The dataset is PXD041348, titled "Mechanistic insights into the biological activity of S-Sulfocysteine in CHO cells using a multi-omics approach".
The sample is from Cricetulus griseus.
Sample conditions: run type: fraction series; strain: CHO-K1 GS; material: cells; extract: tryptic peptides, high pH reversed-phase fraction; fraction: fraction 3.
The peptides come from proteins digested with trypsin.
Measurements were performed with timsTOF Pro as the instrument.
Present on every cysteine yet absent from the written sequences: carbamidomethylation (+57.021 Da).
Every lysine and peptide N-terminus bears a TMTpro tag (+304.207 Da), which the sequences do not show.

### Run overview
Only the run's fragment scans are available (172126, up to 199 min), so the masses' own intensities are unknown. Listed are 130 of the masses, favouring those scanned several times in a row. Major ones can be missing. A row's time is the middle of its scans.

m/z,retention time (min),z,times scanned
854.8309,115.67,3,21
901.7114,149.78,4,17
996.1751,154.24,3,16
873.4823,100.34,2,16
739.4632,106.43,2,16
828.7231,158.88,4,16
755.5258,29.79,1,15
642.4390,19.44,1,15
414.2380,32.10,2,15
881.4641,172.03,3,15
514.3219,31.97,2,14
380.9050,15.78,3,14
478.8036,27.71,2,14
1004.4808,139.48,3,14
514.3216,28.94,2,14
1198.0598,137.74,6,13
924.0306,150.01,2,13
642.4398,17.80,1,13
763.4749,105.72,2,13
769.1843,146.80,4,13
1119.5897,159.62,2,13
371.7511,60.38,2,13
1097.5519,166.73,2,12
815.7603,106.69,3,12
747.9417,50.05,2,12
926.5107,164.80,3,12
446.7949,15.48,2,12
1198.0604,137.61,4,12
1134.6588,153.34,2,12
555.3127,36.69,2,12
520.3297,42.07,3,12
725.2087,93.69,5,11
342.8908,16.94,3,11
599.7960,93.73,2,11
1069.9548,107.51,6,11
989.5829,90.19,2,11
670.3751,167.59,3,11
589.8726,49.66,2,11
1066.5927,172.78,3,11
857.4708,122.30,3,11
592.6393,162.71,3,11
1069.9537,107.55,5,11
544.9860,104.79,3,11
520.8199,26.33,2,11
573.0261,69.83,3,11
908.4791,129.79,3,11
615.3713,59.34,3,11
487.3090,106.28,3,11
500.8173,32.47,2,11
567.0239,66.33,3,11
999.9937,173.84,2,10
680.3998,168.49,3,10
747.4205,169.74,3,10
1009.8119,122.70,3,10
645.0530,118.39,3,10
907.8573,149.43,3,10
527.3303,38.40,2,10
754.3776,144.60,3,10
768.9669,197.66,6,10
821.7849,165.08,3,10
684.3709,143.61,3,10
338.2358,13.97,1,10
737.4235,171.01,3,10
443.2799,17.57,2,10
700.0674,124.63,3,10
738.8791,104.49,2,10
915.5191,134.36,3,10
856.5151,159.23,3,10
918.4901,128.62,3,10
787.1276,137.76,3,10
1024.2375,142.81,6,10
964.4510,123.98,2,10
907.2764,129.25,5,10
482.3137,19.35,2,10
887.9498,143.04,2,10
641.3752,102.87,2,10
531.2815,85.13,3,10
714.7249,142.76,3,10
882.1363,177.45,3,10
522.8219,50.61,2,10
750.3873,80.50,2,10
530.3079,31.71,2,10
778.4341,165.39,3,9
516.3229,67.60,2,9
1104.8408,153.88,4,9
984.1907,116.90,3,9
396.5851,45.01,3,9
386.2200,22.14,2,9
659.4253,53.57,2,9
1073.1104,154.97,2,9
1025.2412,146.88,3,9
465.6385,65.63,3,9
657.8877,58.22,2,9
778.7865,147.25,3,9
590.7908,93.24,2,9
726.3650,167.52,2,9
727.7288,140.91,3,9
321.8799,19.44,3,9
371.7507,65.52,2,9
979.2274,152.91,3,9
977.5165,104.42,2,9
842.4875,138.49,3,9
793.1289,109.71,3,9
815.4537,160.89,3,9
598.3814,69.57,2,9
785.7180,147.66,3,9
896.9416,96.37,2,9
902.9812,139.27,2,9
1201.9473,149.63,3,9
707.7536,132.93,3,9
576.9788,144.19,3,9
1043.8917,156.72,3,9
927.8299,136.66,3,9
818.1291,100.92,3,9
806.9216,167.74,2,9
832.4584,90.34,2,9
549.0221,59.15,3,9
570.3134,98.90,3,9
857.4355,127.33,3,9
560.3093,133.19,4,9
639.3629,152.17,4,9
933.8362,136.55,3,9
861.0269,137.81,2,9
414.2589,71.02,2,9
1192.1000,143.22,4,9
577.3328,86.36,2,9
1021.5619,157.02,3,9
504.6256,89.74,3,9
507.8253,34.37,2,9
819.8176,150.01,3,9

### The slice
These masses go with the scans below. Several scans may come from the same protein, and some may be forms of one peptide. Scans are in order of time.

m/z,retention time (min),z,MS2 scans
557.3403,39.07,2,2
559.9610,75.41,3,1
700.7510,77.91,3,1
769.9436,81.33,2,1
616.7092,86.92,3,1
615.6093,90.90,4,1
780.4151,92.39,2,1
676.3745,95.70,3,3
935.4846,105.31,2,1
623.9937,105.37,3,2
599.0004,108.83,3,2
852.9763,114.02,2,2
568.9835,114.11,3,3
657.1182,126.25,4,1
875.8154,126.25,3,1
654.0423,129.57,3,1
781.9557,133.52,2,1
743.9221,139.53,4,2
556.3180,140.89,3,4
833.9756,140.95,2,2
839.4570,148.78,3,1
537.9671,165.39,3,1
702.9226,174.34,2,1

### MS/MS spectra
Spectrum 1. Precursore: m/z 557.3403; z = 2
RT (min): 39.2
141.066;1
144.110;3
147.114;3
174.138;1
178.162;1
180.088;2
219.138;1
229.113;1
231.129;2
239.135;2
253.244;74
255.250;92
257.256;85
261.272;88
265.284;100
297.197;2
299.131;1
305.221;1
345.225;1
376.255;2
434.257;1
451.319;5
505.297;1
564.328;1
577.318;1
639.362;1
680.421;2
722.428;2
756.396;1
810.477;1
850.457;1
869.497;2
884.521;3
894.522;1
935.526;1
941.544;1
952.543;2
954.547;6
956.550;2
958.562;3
Ranking: unidentified

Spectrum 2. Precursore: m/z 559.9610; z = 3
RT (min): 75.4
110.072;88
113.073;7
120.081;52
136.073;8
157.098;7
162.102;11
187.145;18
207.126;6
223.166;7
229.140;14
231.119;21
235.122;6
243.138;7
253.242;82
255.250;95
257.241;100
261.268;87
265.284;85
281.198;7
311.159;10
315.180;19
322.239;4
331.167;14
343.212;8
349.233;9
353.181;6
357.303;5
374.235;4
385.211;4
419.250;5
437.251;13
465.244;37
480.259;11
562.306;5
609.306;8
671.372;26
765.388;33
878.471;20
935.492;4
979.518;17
Ranking:
1. CPHTIGVEFGTR	99%
From: Ras-related protein Rab-14 (Rab14, G3HX83)
Ion assignments:
  110.07 immonium H
  120.08 immonium F
  315.18 y3-H2O+
  437.25 a1+
  465.24 b1+
  480.26 y4+
  765.39 y7+
  878.47 y8+
  979.52 y9+

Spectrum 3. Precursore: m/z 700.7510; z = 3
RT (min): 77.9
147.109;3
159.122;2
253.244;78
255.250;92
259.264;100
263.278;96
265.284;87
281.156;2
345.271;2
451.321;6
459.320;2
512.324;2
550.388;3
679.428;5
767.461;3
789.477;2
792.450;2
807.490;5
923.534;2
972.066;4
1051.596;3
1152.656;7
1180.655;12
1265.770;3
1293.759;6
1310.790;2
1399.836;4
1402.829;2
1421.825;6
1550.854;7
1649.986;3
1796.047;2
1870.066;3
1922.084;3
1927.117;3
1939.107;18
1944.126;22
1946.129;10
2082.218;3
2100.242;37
Ranking:
1. KGEQELQEVK	90%
From: Amino acid transporter (I79_003849, G3H125)
Ion assignments:
  451.32 y1+
  550.39 y2+
  679.43 y3+
  789.48 y4-H2O+
  807.49 y4+
  1265.77 a6+
  1293.76 b6+
  1421.83 b7+
  1550.85 b8+
  2100.24 precursor+

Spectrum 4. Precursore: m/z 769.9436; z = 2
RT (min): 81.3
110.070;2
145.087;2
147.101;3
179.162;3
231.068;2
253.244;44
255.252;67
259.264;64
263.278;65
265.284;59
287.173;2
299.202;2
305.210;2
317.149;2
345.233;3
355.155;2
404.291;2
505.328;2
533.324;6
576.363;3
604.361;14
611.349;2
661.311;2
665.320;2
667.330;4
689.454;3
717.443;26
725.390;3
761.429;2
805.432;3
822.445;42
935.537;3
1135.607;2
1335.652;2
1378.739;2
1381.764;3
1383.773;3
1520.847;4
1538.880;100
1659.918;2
Ranking:
1. VEAIPNCK	99%
From: Amino acid transporter (I79_003849, G3H125)
Ion assignments:
  505.33 a2+
  533.32 b2+
  576.36 a3+
  604.36 b3+
  611.35 y2+
  689.45 a4+
  717.44 b4+
  725.39 y3+
  761.43 precursor-NH3++
  822.45 y4+
  1135.61 y7+
  1538.88 precursor+

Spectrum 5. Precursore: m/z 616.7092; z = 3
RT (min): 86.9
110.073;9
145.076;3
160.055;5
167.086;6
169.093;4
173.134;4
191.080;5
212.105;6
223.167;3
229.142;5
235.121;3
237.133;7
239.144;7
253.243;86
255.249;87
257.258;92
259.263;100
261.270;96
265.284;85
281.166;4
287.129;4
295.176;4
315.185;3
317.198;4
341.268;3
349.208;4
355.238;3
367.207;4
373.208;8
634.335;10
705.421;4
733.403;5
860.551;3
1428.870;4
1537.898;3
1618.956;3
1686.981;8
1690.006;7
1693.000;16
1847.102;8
Ranking:
1. DVDVVRPNVVK	90%
From: Small ribosomal subunit protein bS6m (A0A8C2LKA2)
Ion assignments:
  634.34 b3+
  733.40 b4+
  860.55 y5+
  1428.87 y10+

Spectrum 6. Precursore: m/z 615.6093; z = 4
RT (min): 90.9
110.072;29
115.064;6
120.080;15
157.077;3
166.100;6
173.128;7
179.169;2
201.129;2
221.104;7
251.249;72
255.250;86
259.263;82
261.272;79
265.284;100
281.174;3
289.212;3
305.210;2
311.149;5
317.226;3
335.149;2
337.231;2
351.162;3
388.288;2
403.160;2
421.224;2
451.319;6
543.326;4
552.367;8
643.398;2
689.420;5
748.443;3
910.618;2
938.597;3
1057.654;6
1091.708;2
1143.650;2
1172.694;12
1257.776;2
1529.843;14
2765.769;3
Ranking:
1. KSNFSLEDIQHTK	99%
From: 3-keto-steroid reductase/17-beta-hydroxysteroid dehydrogenase 7 (Hsd17b7, A0A8C2M2F1)
Ion assignments:
  110.07 immonium H
  120.08 immonium F
  451.32 y1+
  543.33 b4++
  552.37 y2+
  643.40 b6++
  689.42 y3+
  938.60 b3+
  1172.69 b5+
  1529.84 b8+

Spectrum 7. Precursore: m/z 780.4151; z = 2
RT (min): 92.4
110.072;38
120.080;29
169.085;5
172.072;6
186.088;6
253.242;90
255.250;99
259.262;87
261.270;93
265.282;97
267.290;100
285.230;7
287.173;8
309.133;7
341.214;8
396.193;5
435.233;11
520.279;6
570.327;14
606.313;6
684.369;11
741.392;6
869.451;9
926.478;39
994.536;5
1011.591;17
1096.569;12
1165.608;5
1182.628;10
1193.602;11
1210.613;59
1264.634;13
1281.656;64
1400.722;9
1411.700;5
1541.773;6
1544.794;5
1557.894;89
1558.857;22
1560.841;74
Ranking:
1. GAHNGQGLGNAFL	99%
From: Obg-like ATPase 1 (Ola1, A0A8C2LGT8)
Ion assignments:
  110.07 immonium H
  120.08 immonium F
  435.23 b6++
  520.28 b8++
  570.33 b3+
  684.37 b4+
  741.39 b5+
  869.45 b6+
  926.48 b7+
  1096.57 b9+
  1182.63 a10+
  1193.60 b10-NH3+
  1210.61 b10+
  1264.63 b11-NH3+
  1281.66 b11+
  1411.70 b12-NH3+

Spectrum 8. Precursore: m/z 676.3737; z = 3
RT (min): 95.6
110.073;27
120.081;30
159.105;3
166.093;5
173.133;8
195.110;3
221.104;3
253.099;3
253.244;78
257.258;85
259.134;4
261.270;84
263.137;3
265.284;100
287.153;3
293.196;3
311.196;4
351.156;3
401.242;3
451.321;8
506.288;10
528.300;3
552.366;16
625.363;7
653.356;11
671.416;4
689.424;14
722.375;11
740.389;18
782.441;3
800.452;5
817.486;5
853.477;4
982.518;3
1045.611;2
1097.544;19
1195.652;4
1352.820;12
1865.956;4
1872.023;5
Compared with scan 6, the neutral mass is about 432.31 Da lighter. Shared peaks include scan 6's y1+, y2+ and y3+. Shifted by that mass: that scan's b3+ to 506.29 (b2+ here), b5+ to 740.39 (b4+ here), b8+ to 1097.54 (b7+ here).
Ranking:
1. SNFSLEDIQHTK	99%
From: 3-keto-steroid reductase/17-beta-hydroxysteroid dehydrogenase 7 (Hsd17b7, A0A8C2M2F1)
Ion assignments:
  110.07 immonium H
  120.08 immonium F
  451.32 y1+
  506.29 b2+
  552.37 y2+
  625.36 a3+
  653.36 b3+
  671.42 y3-H2O+
  689.42 y3+
  722.38 b4-H2O+
  740.39 b4+
  800.45 y4-NH3+
  817.49 y4+
  853.48 b5+
  982.52 b6+
  1045.61 y6+
  1097.54 b7+

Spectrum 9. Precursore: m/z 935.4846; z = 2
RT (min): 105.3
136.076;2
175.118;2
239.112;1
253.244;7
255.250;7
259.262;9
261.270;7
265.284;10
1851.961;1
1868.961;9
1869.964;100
Ranking:
1. YLSSTTGFGTNYVR	60%
2. other	40%
From: 3-keto-steroid reductase/17-beta-hydroxysteroid dehydrogenase 7 (Hsd17b7, A0A8C2M2F1), if the peptide is right
Ion assignments:
  136.08 immonium Y
  175.12 y1+
  1869.96 precursor+

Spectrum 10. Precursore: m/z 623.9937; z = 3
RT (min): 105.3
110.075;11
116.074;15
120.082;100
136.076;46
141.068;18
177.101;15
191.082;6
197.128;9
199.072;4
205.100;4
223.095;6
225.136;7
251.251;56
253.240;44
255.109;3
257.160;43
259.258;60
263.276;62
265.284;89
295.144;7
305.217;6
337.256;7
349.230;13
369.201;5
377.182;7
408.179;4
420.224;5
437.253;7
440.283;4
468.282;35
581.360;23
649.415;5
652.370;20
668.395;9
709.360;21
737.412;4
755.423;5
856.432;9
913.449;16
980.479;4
Ranking:
1. YLSSTTGFGTNYVR	99%
From: 3-keto-steroid reductase/17-beta-hydroxysteroid dehydrogenase 7 (Hsd17b7, A0A8C2M2F1)
Ion assignments:
  120.08 immonium F
  136.08 immonium Y
  257.16 y2-NH3+
  377.18 int(NYV)
  420.22 y3-NH3+
  437.25 y3+
  440.28 a1+
  468.28 b1+
  581.36 b2+
  668.40 b3+
  709.36 y6+
  737.41 b4-H2O+
  755.42 b4+
  856.43 y7+
  913.45 y8+

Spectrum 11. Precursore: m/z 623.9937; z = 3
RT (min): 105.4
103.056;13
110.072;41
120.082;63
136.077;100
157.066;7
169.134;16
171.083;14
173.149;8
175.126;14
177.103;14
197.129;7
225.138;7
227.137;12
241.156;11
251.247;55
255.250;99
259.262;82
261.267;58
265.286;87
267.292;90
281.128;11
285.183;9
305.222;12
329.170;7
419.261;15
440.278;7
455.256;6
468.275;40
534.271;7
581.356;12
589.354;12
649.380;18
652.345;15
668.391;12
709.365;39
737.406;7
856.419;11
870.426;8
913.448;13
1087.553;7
The same precursor as scan 10 and at about the same time. Recurring here: scan 10's b1+, b2+, b3+, y6+, y7+ and y8+.
Ranking:
1. YLSSTTGFGTNYVR	99%
From: 3-keto-steroid reductase/17-beta-hydroxysteroid dehydrogenase 7 (Hsd17b7, A0A8C2M2F1)
Ion assignments:
  120.08 immonium F
  136.08 immonium Y
  440.28 a1+
  468.28 b1+
  534.27 y4-NH3+
  581.36 b2+
  652.35 y5+
  668.39 b3+
  709.37 y6+
  737.41 b4-H2O+
  856.42 y7+
  913.45 y8+

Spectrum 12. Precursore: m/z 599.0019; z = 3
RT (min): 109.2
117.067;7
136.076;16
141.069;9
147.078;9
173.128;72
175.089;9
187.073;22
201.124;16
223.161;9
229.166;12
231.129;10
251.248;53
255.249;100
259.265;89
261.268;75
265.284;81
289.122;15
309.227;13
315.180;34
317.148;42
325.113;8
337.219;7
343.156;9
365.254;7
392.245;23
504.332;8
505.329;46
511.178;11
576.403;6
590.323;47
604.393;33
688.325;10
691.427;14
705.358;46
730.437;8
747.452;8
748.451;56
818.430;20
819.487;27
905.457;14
Ranking:
1. SLVSGAASLDASSLGR	99%
From: Amino acid transporter (I79_003849, G3H125)
Ion assignments:
  392.25 b1+
  505.33 b2+
  576.40 a3+
  590.32 y6+
  604.39 b3+
  688.33 y7-NH3+
  691.43 b4+
  705.36 y7+
  730.44 b5-H2O+
  748.45 b5+
  818.43 y8+
  819.49 b6+
  905.46 y9+

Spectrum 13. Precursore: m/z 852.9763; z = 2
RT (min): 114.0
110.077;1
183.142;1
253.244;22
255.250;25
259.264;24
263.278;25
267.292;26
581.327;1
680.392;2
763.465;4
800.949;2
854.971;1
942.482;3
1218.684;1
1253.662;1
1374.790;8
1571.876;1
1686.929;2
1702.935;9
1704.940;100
Ranking:
1. FEVFDKPQS	90%
From: ATP synthase peripheral stalk subunit F6, mitochondrial (H671_4g12026, A0A061IAP6)
Ion assignments:
  581.33 b2+
  680.39 b3+
  763.47 y4+
  942.48 b5+
  1253.66 y8+
  1374.79 b6+
  1704.94 precursor+

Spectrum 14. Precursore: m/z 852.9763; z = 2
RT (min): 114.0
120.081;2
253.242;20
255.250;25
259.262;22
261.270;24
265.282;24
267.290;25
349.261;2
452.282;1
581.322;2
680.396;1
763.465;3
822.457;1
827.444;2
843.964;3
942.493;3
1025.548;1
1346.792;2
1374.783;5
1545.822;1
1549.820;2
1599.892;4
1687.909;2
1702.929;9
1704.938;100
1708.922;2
Same precursor as scan 13 and at about the same time. The peaks in common include that scan's b2+, b3+, b5+, b6+ and y4+.
Ranking:
1. FEVFDKPQS	90%
From: ATP synthase peripheral stalk subunit F6, mitochondrial (H671_4g12026, A0A061IAP6)
Ion assignments:
  120.08 immonium F
  452.28 b1+
  581.32 b2+
  680.40 b3+
  763.47 y4+
  843.96 precursor-H2O++
  942.49 b5+
  1025.55 y6+
  1346.79 a6+
  1374.78 b6+
  1599.89 b8+
  1704.94 precursor+

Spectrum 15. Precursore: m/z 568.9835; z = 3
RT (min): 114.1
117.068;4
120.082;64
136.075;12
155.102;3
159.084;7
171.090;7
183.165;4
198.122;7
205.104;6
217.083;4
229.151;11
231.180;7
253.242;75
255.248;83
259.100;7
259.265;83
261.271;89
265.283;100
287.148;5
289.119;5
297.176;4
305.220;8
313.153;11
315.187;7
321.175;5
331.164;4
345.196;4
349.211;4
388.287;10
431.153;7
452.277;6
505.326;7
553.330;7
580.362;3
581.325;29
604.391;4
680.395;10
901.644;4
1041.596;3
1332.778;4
The same neutral mass as scan 14, in a different charge state and at about the same time. Recurring here: that scan's b1+, b2+ and b3+.
Ranking:
1. FEVFDKPQS	95%
From: ATP synthase peripheral stalk subunit F6, mitochondrial (H671_4g12026, A0A061IAP6)
Ion assignments:
  120.08 immonium F
  217.08 y2-NH3+
  313.15 y3-H2O+
  331.16 y3+
  452.28 b1+
  553.33 a2+
  581.33 b2+
  680.40 b3+

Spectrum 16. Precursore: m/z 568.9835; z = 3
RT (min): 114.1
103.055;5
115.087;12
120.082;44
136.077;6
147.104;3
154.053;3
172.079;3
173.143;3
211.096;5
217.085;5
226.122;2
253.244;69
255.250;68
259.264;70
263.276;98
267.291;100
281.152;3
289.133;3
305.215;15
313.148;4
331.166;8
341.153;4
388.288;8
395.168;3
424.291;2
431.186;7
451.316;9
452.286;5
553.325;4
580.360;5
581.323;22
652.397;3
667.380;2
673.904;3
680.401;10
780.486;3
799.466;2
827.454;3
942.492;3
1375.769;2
Same precursor as scan 15 and at about the same time. Shared peaks include that scan's b1+, b2+, b3+ and y3+.
Ranking:
1. FEVFDKPQS	99%
From: ATP synthase peripheral stalk subunit F6, mitochondrial (H671_4g12026, A0A061IAP6)
Ion assignments:
  120.08 immonium F
  217.09 y2-NH3+
  305.22 whole tag
  313.15 y3-H2O+
  331.17 y3+
  424.29 a1+
  452.29 b1+
  553.33 a2+
  581.32 b2+
  652.40 a3+
  680.40 b3+
  799.47 a4+
  827.45 b4+
  942.49 b5+

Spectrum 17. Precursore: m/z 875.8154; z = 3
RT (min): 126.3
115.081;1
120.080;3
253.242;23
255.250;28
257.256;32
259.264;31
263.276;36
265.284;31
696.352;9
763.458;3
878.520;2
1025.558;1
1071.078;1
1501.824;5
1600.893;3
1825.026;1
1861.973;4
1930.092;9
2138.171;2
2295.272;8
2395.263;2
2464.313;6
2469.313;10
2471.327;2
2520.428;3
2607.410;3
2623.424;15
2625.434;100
Relative to scan 13, the neutral mass is about 920.49 Da heavier. Shared peaks include that scan's y4+. Moved by the same mass: that scan's b2+ to 1501.82 (b7+ here), b3+ to 1600.89 (b8+ here), b6+ to 2295.27 (b11+ here).
Ranking:
1. FEDPKFEVFDKPQS	90%
From: ATP synthase peripheral stalk subunit F6, mitochondrial (H671_4g12026, A0A061IAP6)
Ion assignments:
  120.08 immonium F
  696.35 b3+
  763.46 y4+
  1025.56 y6+
  1501.82 b7+
  1600.89 b8+
  1930.09 y11+
  2295.27 b11+
  2520.43 b13+
  2625.43 precursor+

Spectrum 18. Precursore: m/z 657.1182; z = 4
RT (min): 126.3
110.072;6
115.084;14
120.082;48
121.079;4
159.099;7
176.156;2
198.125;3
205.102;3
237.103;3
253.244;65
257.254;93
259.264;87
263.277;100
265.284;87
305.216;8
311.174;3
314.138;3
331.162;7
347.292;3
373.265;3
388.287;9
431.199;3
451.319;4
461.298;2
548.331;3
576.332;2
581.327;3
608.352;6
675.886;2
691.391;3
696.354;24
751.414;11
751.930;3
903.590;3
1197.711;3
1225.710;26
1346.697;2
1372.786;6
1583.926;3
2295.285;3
Relative to scan 14, this peptide measures about 920.51 Da heavier. Shared peaks include scan 14's b2+. Moved by the same mass: scan 14's b1+ to 1372.79 (b6+ here), b6+ to 2295.29 (b11+ here).
Ranking:
1. FEDPKFEVFDKPQS	90%
From: ATP synthase peripheral stalk subunit F6, mitochondrial (H671_4g12026, A0A061IAP6)
Ion assignments:
  120.08 immonium F
  305.22 whole tag
  314.14 y3-NH3+
  331.16 y3+
  581.33 b2+
  696.35 b3+
  751.41 b7++
  1197.71 a5+
  1225.71 b5+
  1372.79 b6+
  2295.29 b11+

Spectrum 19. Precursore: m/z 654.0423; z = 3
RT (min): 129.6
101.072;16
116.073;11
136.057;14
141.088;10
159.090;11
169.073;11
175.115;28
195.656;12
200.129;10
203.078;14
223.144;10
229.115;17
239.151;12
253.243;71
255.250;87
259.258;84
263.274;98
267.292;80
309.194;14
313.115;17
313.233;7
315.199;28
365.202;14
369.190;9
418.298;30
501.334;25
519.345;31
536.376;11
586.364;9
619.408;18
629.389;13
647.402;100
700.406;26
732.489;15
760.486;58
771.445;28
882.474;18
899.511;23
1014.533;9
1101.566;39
Ranking:
1. ITQLVSDQANQVLAR	99%
From: Kinesin-like protein KIF21A (H671_2g5680, A0A061IJS3)
Ion assignments:
  101.07 immonium Q
  418.30 b1+
  501.33 b2-H2O+
  519.35 b2+
  586.36 y5+
  619.41 a3+
  629.39 b3-H2O+
  647.40 b3+
  700.41 y6+
  732.49 a4+
  760.49 b4+
  771.45 y7+
  882.47 y8-NH3+
  899.51 y8+
  1014.53 y9+
  1101.57 y10+

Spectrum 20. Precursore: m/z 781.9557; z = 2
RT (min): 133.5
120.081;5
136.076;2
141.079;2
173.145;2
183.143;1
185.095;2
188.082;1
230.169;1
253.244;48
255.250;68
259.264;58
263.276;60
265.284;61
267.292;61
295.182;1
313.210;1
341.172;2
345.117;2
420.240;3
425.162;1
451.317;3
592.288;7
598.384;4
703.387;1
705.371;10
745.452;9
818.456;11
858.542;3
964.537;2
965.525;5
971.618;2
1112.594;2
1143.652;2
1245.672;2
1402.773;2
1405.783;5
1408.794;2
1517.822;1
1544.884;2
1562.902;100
Ranking:
1. DGDIIFFK	85%
2. other	15%
From: Obg-like ATPase 1 (Ola1, A0A8C2LGT8)
Ion assignments:
  120.08 immonium F
  420.24 b1+
  451.32 y1+
  592.29 b3+
  598.38 y2+
  705.37 b4+
  745.45 y3+
  818.46 b5+
  858.54 y4+
  965.53 b6+
  971.62 y5+
  1112.59 b7+
  1143.65 y7+
  1562.90 precursor+

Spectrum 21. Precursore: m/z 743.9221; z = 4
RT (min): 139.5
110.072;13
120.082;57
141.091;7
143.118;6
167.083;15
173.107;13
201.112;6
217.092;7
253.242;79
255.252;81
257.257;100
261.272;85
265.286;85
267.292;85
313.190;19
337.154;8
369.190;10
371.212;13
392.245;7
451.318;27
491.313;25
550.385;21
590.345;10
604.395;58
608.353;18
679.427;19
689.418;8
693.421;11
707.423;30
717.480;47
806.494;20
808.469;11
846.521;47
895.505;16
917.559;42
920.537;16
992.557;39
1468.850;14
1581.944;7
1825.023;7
Ranking:
1. TTTVVNVEGDALGAGILNHLNQK	90%
From: Amino acid transporter (I79_003849, G3H125)
Ion assignments:
  110.07 immonium H
  451.32 y1+
  590.35 b3-H2O+
  608.35 b3+
  679.43 a4+
  689.42 b4-H2O+
  693.42 y3+
  707.42 b4+
  806.49 b5+
  920.54 b6+
  1468.85 y11+
  1581.94 y12+
  1825.02 y15+

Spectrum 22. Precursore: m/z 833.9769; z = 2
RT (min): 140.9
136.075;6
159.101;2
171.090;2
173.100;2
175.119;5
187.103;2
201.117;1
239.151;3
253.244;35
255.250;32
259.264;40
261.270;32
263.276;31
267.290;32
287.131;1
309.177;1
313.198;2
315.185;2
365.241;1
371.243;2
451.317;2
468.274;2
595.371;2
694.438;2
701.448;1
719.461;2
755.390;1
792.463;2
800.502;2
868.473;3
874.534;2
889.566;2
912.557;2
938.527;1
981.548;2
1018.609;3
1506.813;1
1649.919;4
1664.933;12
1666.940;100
Ranking:
1. YATDLLNVALNR	90%
From: 3-keto-steroid reductase/17-beta-hydroxysteroid dehydrogenase 7 (Hsd17b7, A0A8C2M2F1)
Ion assignments:
  136.08 immonium Y
  175.12 y1+
  468.27 b1+
  755.39 b4+
  868.47 b5+
  912.56 y8+
  981.55 b6+
  1666.94 precursor+

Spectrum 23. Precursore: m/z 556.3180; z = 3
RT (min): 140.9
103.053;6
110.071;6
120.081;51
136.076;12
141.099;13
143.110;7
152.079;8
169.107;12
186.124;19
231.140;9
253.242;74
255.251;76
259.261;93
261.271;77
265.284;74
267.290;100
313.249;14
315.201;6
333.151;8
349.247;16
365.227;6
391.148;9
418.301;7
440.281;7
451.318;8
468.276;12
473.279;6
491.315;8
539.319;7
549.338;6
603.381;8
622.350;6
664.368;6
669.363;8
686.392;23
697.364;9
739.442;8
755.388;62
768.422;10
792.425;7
Ranking:
1. YATDLLNVALNR	90%
From: 3-keto-steroid reductase/17-beta-hydroxysteroid dehydrogenase 7 (Hsd17b7, A0A8C2M2F1)
Ion assignments:
  136.08 immonium Y
  440.28 a1+
  468.28 b1+
  473.28 y4+
  539.32 b2+
  622.35 b3-H2O+
  669.36 y6-NH3+
  686.39 y6+
  755.39 b4+

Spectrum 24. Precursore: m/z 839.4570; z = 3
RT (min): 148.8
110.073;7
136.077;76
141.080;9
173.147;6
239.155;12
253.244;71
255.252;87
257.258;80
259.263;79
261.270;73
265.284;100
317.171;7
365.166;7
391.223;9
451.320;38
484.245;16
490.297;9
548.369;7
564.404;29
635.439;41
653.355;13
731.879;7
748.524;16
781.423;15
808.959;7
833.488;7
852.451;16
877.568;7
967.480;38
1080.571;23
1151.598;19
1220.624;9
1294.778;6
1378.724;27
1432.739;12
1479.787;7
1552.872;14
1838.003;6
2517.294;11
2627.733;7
Ranking:
1. ANYQADLANITCEIAIK	99%
From: Kinesin-like protein KIF21A (H671_2g5680, A0A061IJS3)
Ion assignments:
  136.08 immonium Y
  451.32 y1+
  490.30 b2+
  564.40 y2+
  635.44 y3+
  653.36 b3+
  748.52 y4+
  781.42 b4+
  852.45 b5+
  877.57 y5+
  967.48 b6+
  1080.57 b7+
  1151.60 b8+
  1378.72 b10+
  1479.79 b11+

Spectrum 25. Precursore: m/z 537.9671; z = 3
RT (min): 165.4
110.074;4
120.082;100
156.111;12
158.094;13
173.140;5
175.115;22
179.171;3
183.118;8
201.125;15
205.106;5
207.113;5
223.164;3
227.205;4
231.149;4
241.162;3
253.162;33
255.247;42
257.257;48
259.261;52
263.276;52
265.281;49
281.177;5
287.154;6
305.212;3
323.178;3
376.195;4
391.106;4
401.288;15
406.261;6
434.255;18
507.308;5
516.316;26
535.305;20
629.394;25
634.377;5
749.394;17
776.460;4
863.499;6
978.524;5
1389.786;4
Ranking:
1. ETVDSFLDLLR	99%
From: Amino acid transporter (I79_003849, G3H125)
Ion assignments:
  120.08 immonium F
  158.09 y1-NH3+
  305.21 whole tag
  401.29 y3+
  406.26 a1+
  434.26 b1+
  507.31 a2+
  516.32 y4+
  535.31 b2+
  629.39 y5+
  634.38 b3+
  749.39 b4+
  776.46 y6+
  863.50 y7+
  978.52 y8+

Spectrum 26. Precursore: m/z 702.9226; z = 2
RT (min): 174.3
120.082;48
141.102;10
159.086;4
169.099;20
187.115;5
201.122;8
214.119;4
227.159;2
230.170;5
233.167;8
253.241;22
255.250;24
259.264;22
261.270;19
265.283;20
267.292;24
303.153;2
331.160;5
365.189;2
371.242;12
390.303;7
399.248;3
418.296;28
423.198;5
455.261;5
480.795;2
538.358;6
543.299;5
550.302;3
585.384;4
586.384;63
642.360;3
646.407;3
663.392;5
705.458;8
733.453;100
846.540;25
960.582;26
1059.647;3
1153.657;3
Ranking:
1. IPAFLNVVDI	98%
From: Obg-like ATPase 1 (Ola1, A0A8C2LGT8)
Ion assignments:
  120.08 immonium F
  214.12 int(NV)
  390.30 a1+
  418.30 b1+
  586.38 b3+
  642.36 int(PAFLNV)
  705.46 a4+
  733.45 b4+
  846.54 b5+
  960.58 b6+
  1059.65 b7+

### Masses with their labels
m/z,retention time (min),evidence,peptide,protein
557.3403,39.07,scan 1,unassigned,-
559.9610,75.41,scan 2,CPHTIGVEFGTR,Rab14
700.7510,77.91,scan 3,KGEQELQEVK,Amino acid transporter (G3H125)
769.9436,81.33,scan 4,VEAIPNCK,Amino acid transporter (G3H125)
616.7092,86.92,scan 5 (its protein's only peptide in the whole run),DVDVVRPNVVK,Small ribosomal subunit protein bS6m (A0A8C2LKA2) (rests on one peptide)
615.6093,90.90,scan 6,KSNFSLEDIQHTK,Hsd17b7
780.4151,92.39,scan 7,GAHNGQGLGNAFL,Ola1
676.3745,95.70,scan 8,SNFSLEDIQHTK,Hsd17b7
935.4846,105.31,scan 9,YLSSTTGFGTNYVR (uncertain),"Hsd17b7, if the peptide is right"
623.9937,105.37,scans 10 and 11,YLSSTTGFGTNYVR,Hsd17b7
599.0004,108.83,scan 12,SLVSGAASLDASSLGR,Amino acid transporter (G3H125)
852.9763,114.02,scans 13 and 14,FEVFDKPQS,"ATP synthase peripheral stalk subunit F6, mitochondrial (A0A061IAP6)"
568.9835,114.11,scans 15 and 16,FEVFDKPQS,"ATP synthase peripheral stalk subunit F6, mitochondrial (A0A061IAP6)"
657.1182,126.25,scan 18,FEDPKFEVFDKPQS,"ATP synthase peripheral stalk subunit F6, mitochondrial (A0A061IAP6)"
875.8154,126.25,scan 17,FEDPKFEVFDKPQS,"ATP synthase peripheral stalk subunit F6, mitochondrial (A0A061IAP6)"
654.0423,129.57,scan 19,ITQLVSDQANQVLAR,Kinesin-like protein KIF21A (A0A061IJS3)
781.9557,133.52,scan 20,DGDIIFFK,Ola1
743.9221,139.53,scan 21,TTTVVNVEGDALGAGILNHLNQK,Amino acid transporter (G3H125)
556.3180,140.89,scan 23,YATDLLNVALNR,Hsd17b7
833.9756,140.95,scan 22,YATDLLNVALNR,Hsd17b7
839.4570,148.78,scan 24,ANYQADLANITCEIAIK,Kinesin-like protein KIF21A (A0A061IJS3)
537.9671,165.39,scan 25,ETVDSFLDLLR,Amino acid transporter (G3H125)
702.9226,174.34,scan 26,IPAFLNVVDI,Ola1

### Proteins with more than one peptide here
- Scans 3, 4, 12, 21 and 25: 5 peptides of Amino acid transporter (I79_003849, G3H125). These scans cover residues 97-112, 166-176, 458-480 and 484-501 of its 532 residues.
- Scans 6, 8, 10, 11, 22 and 23: 4 peptides of 3-keto-steroid reductase/17-beta-hydroxysteroid dehydrogenase 7 (Hsd17b7, A0A8C2M2F1). These scans cover residues 176-188, 198-209 and 285-298 of its 342 residues. Scan 9 may belong here too.
- Scans 7, 20 and 26: 3 peptides of Obg-like ATPase 1 (Ola1, A0A8C2LGT8). These scans cover residues 84-93, 99-111 and 379-386 of its 396 residues.
- Scans 13, 14, 15, 16, 17 and 18: 2 peptides of ATP synthase peripheral stalk subunit F6, mitochondrial (H671_4g12026, A0A061IAP6). These scans cover residues 138-151 of its 151 residues.
- Scans 19 and 24: 2 peptides of Kinesin-like protein KIF21A (H671_2g5680, A0A061IJS3). These scans cover residues 476-490 and 654-670 of its 1682 residues.